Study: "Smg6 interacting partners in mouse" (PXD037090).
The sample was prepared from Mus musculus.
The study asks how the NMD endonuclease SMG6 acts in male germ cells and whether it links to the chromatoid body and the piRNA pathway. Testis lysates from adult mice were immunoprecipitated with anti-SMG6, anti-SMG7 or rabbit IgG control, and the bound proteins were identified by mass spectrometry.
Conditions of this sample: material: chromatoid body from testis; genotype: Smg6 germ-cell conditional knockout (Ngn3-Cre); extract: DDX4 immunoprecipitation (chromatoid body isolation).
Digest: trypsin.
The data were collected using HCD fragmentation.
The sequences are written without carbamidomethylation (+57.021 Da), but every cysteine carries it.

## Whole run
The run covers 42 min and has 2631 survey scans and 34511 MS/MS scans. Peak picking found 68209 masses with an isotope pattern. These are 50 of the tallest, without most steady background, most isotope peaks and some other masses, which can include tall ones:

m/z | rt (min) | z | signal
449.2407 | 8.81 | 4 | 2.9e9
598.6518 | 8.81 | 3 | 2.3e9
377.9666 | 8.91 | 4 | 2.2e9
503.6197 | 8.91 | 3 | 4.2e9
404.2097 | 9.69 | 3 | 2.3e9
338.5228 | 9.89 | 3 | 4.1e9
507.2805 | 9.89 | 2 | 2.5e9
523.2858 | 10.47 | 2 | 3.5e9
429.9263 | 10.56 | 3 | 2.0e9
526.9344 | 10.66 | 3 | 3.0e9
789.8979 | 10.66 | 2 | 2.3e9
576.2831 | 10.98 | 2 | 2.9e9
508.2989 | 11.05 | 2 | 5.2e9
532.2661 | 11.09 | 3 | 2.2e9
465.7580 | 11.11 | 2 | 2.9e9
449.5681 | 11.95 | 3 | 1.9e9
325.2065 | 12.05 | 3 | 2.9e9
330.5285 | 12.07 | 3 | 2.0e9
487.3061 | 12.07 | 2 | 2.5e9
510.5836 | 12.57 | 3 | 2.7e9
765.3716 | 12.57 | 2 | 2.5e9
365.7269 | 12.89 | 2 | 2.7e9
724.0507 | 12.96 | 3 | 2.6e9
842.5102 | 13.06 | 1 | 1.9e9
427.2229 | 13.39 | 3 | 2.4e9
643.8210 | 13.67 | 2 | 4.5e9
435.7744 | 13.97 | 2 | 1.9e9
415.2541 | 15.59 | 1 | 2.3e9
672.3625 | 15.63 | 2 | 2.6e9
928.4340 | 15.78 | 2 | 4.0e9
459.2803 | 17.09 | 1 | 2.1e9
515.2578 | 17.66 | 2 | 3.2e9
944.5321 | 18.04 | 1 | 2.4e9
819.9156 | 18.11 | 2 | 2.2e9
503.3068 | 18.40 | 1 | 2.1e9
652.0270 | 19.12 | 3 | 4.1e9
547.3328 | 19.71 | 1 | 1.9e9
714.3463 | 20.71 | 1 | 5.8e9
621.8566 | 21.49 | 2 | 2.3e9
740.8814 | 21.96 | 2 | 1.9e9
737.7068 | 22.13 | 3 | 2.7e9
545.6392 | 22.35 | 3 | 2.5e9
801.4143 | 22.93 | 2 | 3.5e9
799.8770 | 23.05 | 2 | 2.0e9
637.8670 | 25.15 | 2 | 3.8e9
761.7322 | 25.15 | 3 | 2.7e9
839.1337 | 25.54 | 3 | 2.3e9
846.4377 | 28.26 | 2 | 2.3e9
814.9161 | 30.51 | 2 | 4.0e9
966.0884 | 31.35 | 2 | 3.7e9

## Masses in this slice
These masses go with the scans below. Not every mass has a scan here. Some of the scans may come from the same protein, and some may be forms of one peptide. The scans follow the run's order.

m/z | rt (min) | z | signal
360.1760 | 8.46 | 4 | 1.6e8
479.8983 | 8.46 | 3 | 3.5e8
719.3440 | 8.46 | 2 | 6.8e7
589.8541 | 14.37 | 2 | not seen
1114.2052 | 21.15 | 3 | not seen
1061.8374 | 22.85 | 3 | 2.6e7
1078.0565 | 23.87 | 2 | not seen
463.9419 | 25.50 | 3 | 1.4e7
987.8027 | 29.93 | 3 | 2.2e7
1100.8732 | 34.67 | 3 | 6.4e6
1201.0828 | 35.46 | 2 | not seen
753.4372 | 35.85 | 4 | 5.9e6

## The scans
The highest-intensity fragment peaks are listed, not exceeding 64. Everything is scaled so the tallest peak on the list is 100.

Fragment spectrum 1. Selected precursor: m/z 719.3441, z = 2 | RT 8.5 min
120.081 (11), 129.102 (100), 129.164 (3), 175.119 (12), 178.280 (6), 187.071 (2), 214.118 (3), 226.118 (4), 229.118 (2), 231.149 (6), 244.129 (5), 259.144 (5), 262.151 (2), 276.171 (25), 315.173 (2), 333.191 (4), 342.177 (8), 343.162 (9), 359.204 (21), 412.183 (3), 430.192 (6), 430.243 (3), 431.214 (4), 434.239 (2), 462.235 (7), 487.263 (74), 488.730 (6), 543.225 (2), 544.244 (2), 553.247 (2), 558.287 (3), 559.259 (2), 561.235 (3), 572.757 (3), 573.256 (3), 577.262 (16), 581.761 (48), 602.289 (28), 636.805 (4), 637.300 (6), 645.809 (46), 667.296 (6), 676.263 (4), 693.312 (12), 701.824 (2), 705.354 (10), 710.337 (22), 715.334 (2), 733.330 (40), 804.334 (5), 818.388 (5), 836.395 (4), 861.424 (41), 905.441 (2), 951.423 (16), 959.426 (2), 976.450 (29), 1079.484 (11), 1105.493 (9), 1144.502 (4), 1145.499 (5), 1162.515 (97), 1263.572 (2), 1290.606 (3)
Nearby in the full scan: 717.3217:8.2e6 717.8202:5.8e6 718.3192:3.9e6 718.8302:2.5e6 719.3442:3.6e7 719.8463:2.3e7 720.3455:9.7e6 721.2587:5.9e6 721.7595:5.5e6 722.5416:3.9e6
Matched peaks: 175.119 = y1+, 262.151 = y2+, 359.204 = y3+, 430.243 = y4+, 487.263 = y5+, 602.289 = y6+, 733.330 = y7+, 861.424 = y8+, 431.214 = y8++, 976.450 = y9+, 488.730 = y9++, 1105.493 = y10+, 553.247 = y10++, 1162.515 = y11+, 581.761 = y11++, 1290.606 = y12+, 645.809 = y12++, 276.171 = b2+, 333.191 = b3+, 462.235 = b4+, 577.262 = b5+, 705.354 = b6+, 836.395 = b7+, 951.423 = b8+, 1079.484 = b10+, 1263.572 = b12+, 342.177 = y3-NH3+, 959.426 = y9-NH3+, 544.244 = y10-H2O++, 1144.502 = y11-H2O+, 1145.499 = y11-NH3+, 572.757 = y11-H2O++, 636.805 = y12-H2O++, 637.300 = y12-NH3++, 259.144 = b2-NH3+, 818.388 = b7-H2O+, 434.239 = a4+, 710.337 = parent-H2O++, 187.071 = internal GE, 226.118 = internal GAP, 244.129 = internal DK, 430.192 = internal KGED, 120.081 = imm(F), 573.256 = y11-H2O++ iso1
Suggested sequence: FKGEDKMDGAPSR [99%]

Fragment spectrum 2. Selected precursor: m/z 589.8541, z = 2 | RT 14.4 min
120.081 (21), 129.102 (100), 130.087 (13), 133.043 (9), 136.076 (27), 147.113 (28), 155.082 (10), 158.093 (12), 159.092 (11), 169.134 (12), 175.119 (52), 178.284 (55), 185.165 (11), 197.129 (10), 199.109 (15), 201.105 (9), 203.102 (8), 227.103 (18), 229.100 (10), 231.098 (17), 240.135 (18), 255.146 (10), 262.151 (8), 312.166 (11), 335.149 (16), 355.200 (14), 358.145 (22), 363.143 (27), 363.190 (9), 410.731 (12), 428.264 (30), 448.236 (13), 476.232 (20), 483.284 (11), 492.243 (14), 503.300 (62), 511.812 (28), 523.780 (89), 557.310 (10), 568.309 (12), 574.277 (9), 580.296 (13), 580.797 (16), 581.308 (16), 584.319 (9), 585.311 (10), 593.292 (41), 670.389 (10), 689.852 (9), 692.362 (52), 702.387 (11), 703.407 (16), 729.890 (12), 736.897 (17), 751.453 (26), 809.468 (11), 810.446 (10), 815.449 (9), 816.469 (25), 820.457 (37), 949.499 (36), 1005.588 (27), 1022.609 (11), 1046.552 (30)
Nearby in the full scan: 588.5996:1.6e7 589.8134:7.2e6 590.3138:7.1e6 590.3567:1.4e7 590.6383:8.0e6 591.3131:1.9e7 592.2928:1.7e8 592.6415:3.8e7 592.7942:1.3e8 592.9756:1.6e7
Matched peaks: 175.119 = y1+, 428.264 = y4+, 557.310 = y5+, 670.389 = y6+, 1022.609 = y9+, 511.812 = y9++, 751.453 = b7+, 158.093 = y1-NH3+, 255.146 = y2-NH3+, 312.166 = y3-NH3+, 809.468 = y7-NH3+, 1005.588 = y9-NH3+, 503.300 = y9-NH3++, 129.102 = a2+
Suggested sequence: GVPVRLEVGPR [99%]

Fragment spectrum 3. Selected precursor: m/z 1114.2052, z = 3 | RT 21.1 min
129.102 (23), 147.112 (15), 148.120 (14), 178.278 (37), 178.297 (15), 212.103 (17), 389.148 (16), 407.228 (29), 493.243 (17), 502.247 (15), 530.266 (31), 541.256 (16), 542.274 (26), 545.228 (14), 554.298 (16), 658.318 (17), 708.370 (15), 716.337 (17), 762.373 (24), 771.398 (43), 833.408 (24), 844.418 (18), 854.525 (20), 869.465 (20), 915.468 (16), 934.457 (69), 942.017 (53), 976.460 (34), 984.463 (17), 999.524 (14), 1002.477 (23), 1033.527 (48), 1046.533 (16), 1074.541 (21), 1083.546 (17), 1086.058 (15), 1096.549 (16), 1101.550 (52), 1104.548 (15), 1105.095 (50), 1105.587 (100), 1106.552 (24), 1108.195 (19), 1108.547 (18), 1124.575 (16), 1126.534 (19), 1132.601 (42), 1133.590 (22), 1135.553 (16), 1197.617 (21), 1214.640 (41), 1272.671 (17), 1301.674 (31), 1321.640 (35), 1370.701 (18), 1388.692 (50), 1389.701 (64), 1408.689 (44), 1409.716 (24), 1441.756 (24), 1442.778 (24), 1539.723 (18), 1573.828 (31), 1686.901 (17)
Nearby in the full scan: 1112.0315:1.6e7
Matched peaks: 147.112 = y1+, 762.373 = y7+, 833.408 = y8+, 934.457 = y9+, 1033.527 = y10+, 1132.601 = y11+, 545.228 = b5+, 658.318 = b6+, 771.398 = b7+, 915.468 = b9+, 1002.477 = b10+, 1101.550 = b11+, 1214.640 = b12+, 1301.674 = b13+, 1388.692 = b14+, 129.102 = y1-H2O+, 1389.701 = y14-H2O+, 984.463 = b10-H2O+, 1083.546 = b11-H2O+, 542.274 = b11-H2O++, 1197.617 = b12-NH3+, 1370.701 = b14-H2O+
Suggested sequence: RGSDELLSGSVLSSPNSNMSGMVVTANGNDSKK isolated at M+2 [85%]

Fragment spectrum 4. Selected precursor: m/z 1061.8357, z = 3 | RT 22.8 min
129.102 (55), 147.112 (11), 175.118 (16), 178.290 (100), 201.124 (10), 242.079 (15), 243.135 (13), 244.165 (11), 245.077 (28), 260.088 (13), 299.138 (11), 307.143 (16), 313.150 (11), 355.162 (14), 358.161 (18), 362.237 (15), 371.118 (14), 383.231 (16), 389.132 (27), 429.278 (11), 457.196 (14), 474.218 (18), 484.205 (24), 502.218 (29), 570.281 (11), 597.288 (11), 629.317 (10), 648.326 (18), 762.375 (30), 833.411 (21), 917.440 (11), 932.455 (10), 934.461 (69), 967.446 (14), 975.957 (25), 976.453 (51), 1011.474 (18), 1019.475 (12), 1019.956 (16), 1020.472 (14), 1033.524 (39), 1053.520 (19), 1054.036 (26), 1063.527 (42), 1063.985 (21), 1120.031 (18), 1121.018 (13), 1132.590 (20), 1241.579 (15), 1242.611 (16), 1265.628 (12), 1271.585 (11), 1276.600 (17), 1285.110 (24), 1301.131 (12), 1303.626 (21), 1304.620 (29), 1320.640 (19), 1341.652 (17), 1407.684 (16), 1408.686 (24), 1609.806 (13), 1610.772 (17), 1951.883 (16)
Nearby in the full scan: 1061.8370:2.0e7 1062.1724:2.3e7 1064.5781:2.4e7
Matched peaks: 147.112 = y1+, 362.237 = y3+, 648.326 = y6+, 762.375 = y7+, 833.411 = y8+, 934.461 = y9+, 1033.524 = y10+, 1132.590 = y11+, 1320.640 = y13+, 1407.684 = y14+, 1951.883 = y19+, 976.453 = y19++, 1019.956 = y20++, 1120.031 = y22++, 1241.579 = y25++, 1285.110 = y26++, 1341.652 = y27++, 260.088 = b3+, 389.132 = b4+, 502.218 = b5+, 129.102 = y1-H2O+, 917.440 = y9-NH3+, 1303.626 = y13-NH3+, 967.446 = y19-H2O++, 1276.600 = y26-NH3++, 242.079 = b3-H2O+, 371.118 = b4-H2O+, 484.205 = b5-H2O+, 597.288 = b6-H2O+, 474.218 = a5+, 201.124 = internal LS, 243.135 = internal EL, 245.077 = internal DE, 358.161 = internal DEL, 1304.620 = y13-NH3+ iso1, 1408.686 = y14+ iso1
Suggested sequence: GSDELLSGSVLSSPN[Deamidated]SNMSGMVVTANGNDSKK [50%]; GSDELLSGSVLSSPNSN[Deamidated]MSGMVVTANGNDSKK [45%]
Positional isomers that this scan does not fully resolve.

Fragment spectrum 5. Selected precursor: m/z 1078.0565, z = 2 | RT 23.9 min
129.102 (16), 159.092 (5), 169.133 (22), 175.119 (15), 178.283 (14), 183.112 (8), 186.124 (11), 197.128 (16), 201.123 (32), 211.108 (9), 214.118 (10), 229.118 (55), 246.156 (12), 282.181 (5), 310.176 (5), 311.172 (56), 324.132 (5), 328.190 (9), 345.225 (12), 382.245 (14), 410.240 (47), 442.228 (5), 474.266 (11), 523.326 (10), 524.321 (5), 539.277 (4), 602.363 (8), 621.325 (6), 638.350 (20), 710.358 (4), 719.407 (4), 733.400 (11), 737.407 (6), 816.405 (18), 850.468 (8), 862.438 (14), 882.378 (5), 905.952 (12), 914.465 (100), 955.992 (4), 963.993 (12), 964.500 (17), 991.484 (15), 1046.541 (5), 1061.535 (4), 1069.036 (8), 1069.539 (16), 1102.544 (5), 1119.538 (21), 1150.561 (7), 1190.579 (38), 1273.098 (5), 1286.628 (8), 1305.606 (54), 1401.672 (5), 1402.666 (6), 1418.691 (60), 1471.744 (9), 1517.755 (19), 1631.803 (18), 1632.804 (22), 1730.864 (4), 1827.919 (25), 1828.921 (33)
Matched peaks: 175.119 = y1+, 246.156 = y2+, 345.225 = y3+, 474.266 = y4+, 602.363 = y5+, 733.400 = y6+, 862.438 = y7+, 991.484 = y8+, 1119.538 = y9+, 1190.579 = y10+, 1305.606 = y11+, 1418.691 = y12+, 1517.755 = y13+, 1631.803 = y14+, 816.405 = y14++, 1730.864 = y15+, 1827.919 = y16+, 914.465 = y16++, 963.993 = y17++, 229.118 = b2+, 328.190 = b3+, 638.350 = b6+, 905.952 = b16++, 1401.672 = y12-NH3+, 211.108 = b2-H2O+, 310.176 = b3-H2O+, 621.325 = b6-NH3+, 719.407 = b7-H2O+, 201.123 = a2+, 1069.539 = parent-NH3++, 169.133 = internal VP-CO, 186.124 = internal VN-CO, 197.128 = internal VP, 214.118 = internal VN, 311.172 = internal PVN, 410.240 = internal VPVN, 442.228 = internal NVLD, 523.326 = internal PVNVL, 964.500 = y17++ iso1, 1402.666 = y12-NH3+ iso1, 1632.804 = y14+ iso1, 1828.921 = y16+ iso1
Suggested sequence: EVVPVNVLDAQEEMKEVAR [99%]

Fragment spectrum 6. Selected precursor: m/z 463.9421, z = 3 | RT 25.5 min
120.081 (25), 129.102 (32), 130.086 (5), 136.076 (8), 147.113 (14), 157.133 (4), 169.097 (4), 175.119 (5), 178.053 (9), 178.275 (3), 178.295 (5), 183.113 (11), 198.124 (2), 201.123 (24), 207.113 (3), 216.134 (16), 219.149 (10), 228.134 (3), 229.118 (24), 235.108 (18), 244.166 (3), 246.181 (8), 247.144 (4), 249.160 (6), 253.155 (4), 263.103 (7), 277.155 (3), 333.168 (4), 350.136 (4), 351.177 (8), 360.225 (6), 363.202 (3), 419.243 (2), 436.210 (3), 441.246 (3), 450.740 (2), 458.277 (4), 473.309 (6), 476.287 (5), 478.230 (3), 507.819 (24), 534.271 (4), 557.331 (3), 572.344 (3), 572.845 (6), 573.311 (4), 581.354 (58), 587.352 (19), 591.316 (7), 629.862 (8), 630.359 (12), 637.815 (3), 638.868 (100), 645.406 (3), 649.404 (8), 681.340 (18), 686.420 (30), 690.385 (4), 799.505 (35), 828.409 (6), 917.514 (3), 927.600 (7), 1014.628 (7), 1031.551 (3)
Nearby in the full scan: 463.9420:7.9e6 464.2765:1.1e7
Matched peaks: 147.113 = y1+, 246.181 = y2+, 360.225 = y3+, 473.309 = y4+, 587.352 = y5+, 686.420 = y6+, 799.505 = y7+, 927.600 = y8+, 1014.628 = y9+, 507.819 = y9++, 581.354 = y10++, 638.868 = y11++, 229.118 = b2+, 591.316 = b5+, 917.514 = b8+, 129.102 = y1-H2O+, 130.086 = y1-NH3+, 572.344 = y10-H2O++, 572.845 = y10-NH3++, 629.862 = y11-H2O++, 630.359 = y11-NH3++, 450.740 = b8-NH3++, 201.123 = a2+, 198.124 = internal SK-H2O, 207.113 = internal FS-CO, 216.134 = internal SK, 228.134 = internal NL, 235.108 = internal FS, 263.103 = internal DF, 350.136 = internal DFS, 363.202 = internal FSK, 441.246 = internal VNLN, 476.287 = internal FSKL, 478.230 = internal DFSK, 120.081 = imm(F)
Suggested sequence: IDFSKLVNLNVK [99%]

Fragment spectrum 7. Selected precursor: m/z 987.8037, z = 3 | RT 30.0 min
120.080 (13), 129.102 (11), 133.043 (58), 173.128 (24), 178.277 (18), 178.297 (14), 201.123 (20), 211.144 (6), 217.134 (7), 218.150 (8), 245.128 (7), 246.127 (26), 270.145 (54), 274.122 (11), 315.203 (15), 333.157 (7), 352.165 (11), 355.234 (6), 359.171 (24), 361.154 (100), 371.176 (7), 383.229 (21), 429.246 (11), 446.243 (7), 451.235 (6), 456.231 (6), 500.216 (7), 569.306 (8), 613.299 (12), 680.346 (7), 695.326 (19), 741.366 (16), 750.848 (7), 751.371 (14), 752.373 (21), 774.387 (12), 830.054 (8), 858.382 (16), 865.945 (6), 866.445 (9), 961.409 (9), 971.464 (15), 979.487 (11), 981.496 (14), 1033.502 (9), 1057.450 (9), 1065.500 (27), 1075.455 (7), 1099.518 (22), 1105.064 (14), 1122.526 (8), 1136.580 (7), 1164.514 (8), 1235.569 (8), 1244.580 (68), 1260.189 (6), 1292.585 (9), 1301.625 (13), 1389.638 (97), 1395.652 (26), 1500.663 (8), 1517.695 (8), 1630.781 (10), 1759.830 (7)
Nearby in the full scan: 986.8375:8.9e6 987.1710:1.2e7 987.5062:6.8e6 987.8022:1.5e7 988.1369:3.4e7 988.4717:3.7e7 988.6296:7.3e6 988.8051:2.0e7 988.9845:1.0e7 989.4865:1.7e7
Matched peaks: 218.150 = y2+, 315.203 = y3+, 429.246 = y4+, 774.387 = y7+, 1033.502 = y9+, 1235.569 = y11+, 1292.585 = y12+, 1389.638 = y13+, 695.326 = y13++, 1517.695 = y14+, 1630.781 = y15+, 1759.830 = y16+, 1065.500 = y19++, 1122.526 = y20++, 1244.580 = y22++, 201.123 = b2+, 361.154 = b3+, 129.102 = y1-H2O+, 1500.663 = y14-NH3+, 750.848 = y14-NH3++, 456.231 = b4-H2O+, 173.128 = a2+, 333.157 = a3+, 211.144 = internal IP, 217.134 = internal PF-CO, 245.128 = internal PF, 246.127 = internal LC-CO, 274.122 = internal LC, 359.171 = internal PFN, 371.176 = internal CIP, 500.216 = internal PLCE, 569.306 = internal PFNPL, 613.299 = internal PLCEL, 120.080 = imm(F), 133.043 = imm(C(cam))
Suggested sequence: SLCIPFNPLCELQPGAMCVCGKNPAK [99%]

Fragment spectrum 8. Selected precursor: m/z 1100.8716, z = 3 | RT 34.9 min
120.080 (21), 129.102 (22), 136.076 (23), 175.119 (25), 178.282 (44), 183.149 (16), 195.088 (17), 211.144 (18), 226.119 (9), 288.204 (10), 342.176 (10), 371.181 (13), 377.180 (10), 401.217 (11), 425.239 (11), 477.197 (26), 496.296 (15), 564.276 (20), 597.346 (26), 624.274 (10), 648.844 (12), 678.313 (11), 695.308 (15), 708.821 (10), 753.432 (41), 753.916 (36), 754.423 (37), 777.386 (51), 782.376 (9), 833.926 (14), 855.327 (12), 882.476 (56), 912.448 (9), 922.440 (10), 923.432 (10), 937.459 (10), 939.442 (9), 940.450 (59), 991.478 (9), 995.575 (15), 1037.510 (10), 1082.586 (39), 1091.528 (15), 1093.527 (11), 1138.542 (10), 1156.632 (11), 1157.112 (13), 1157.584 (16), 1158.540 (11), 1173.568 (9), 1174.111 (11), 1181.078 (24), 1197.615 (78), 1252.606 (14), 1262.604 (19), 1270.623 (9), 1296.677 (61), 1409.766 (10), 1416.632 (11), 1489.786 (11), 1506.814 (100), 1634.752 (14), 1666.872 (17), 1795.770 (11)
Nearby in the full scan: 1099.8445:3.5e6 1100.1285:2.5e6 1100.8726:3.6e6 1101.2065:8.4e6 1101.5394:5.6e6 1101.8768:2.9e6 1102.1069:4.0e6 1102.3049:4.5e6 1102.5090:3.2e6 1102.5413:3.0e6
Matched peaks: 175.119 = y1+, 288.204 = y2+, 496.296 = y4+, 597.346 = y5+, 753.432 = y7+, 882.476 = y8+, 995.575 = y9+, 1082.586 = y10+, 1197.615 = y11+, 1296.677 = y12+, 648.844 = y12++, 1409.766 = y13+, 1506.814 = y14+, 753.916 = y14++, 1666.872 = y15+, 833.926 = y15++, 1181.078 = y21++, 1262.604 = y22++, 401.217 = b4+, 564.276 = b5+, 678.313 = b6+, 777.386 = b7+, 940.450 = b8+, 1037.510 = b9+, 1138.542 = b10+, 1416.632 = b12+, 708.821 = b12++, 1634.752 = b14+, 1489.786 = y14-NH3+, 991.478 = y18-H2O++, 922.440 = b8-H2O+, 923.432 = b8-NH3+, 912.448 = a8+, 183.149 = internal PI-CO, 211.144 = internal PI, 377.180 = internal YNV, 425.239 = internal PIVD, 477.197 = internal PTYD, 120.080 = imm(F), 136.076 = imm(Y), 754.423 = y14++ iso1
Suggested sequence: TGNKYNVYPTYDFACPIVDSIEGVTHALR [99%]

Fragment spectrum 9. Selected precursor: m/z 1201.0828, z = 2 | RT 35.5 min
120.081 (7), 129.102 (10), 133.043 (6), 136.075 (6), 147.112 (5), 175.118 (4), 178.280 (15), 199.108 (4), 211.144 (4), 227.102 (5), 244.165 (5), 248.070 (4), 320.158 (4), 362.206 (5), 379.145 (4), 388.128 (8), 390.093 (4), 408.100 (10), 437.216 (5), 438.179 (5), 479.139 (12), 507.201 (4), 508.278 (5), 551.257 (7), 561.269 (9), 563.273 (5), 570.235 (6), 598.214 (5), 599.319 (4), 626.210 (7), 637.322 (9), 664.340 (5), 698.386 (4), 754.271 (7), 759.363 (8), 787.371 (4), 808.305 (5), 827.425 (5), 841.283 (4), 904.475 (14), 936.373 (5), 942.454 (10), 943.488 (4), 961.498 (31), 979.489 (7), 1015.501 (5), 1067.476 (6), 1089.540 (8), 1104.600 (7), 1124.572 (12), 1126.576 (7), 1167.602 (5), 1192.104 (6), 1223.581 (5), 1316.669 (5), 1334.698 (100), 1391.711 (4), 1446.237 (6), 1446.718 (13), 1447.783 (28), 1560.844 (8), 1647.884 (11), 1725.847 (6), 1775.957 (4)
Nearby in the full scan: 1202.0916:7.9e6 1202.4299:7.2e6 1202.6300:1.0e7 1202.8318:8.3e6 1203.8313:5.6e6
Matched peaks: 147.112 = y1+, 508.278 = y4+, 637.322 = y5+, 904.475 = y8+, 961.498 = y9+, 1124.572 = y10+, 1334.698 = y12+, 1447.783 = y13+, 1560.844 = y14+, 1647.884 = y15+, 1775.957 = y16+, 248.070 = b2+, 408.100 = b3+, 479.139 = b4+, 626.210 = b5+, 754.271 = b6+, 841.283 = b7+, 1067.476 = b9+, 129.102 = y1-H2O+, 943.488 = y9-H2O+, 1316.669 = y12-H2O+, 390.093 = b3-H2O+, 936.373 = b8-H2O+, 133.043 = a1+, 598.214 = a5+, 211.144 = internal LP, 379.145 = internal CAF, 507.201 = internal CAFQ, 599.319 = internal PLYGPA, 120.081 = imm(F), 136.075 = imm(Y)
Suggested sequence: CSCAFQSLLPLYGPAVEDFVK [99%]

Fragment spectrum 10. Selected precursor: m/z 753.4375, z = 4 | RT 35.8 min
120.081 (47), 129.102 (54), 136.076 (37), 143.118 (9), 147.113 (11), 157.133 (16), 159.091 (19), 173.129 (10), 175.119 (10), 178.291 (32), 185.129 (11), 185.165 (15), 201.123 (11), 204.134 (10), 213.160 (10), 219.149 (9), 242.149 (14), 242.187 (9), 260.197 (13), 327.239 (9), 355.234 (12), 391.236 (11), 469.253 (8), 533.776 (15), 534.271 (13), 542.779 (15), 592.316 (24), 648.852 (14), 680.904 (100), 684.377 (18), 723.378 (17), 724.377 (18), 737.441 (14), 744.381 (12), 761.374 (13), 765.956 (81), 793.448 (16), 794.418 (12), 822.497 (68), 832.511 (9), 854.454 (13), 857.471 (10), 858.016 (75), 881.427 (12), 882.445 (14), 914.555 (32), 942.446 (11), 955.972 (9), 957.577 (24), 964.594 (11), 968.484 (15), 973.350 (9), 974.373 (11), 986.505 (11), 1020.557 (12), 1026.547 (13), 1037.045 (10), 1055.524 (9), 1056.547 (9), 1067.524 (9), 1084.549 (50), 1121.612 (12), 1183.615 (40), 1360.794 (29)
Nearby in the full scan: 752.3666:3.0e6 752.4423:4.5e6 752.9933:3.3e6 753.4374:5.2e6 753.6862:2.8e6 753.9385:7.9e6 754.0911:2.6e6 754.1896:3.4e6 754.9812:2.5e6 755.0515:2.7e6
Matched peaks: 147.113 = y1+, 260.197 = y2+, 391.236 = y3+, 1360.794 = y12+, 680.904 = y12++, 737.441 = y13++, 765.956 = y14++, 822.497 = y15++, 858.016 = y16++, 914.555 = y17++, 242.187 = b2+, 854.454 = b8+, 1084.549 = b10+, 542.779 = b10++, 1183.615 = b11+, 592.316 = b11++, 648.852 = b12++, 684.377 = b13++, 129.102 = y1-H2O+, 469.253 = b9-H2O++, 1067.524 = b10-NH3+, 533.776 = b10-H2O++, 534.271 = b10-NH3++, 157.133 = internal IA-CO, 173.129 = internal VT-CO, 185.129 = internal IA, 185.165 = internal VI-CO, 201.123 = internal VT, 213.160 = internal VI, 242.149 = internal ALG, 355.234 = internal IALG, 120.081 = imm(F)
Suggested sequence: KLPGEVTETEVIALGLPFGKVTNILMLK [90%]

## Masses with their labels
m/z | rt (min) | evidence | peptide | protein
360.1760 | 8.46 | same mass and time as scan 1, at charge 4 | FKGEDKMDGAPSR | Ptbp2
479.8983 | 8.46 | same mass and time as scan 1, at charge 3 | FKGEDKMDGAPSR | Ptbp2
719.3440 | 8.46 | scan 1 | FKGEDKMDGAPSR | Ptbp2
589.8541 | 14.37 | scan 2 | GVPVRLEVGPR | Eprs1
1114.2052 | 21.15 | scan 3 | RGSDELLSGSVLSSPNSNMSGMVVTANGNDSKK isolated at M+2 | Ptbp2
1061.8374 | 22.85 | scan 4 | GSDELLSGSVLSSPN[Deamidated]SNMSGMVVTANGNDSKK (site uncertain) | Ptbp2
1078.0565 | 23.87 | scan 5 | EVVPVNVLDAQEEMKEVAR | Eprs1
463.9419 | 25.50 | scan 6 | IDFSKLVNLNVK | Ptbp2
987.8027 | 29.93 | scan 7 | SLCIPFNPLCELQPGAMCVCGKNPAK | Eprs1
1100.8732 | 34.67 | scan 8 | TGNKYNVYPTYDFACPIVDSIEGVTHALR | Eprs1
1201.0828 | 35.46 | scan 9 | CSCAFQSLLPLYGPAVEDFVK | Saal1
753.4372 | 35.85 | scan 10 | KLPGEVTETEVIALGLPFGKVTNILMLK | Ptbp2

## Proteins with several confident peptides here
- Scans 1, 3, 4, 6 and 10: 5 peptides of Polypyrimidine tract-binding protein 2 (Ptbp2, Q91Z31). These scans cover residues 14-59, 65-92 and 252-263 of its 531 residues.
- Scans 2, 5, 7 and 8: 4 peptides of Bifunctional glutamate/proline--tRNA ligase (Eprs1, Q8CGC7). These scans cover residues 367-395, 514-532, 1362-1372 and 1478-1503 of its 1512 residues.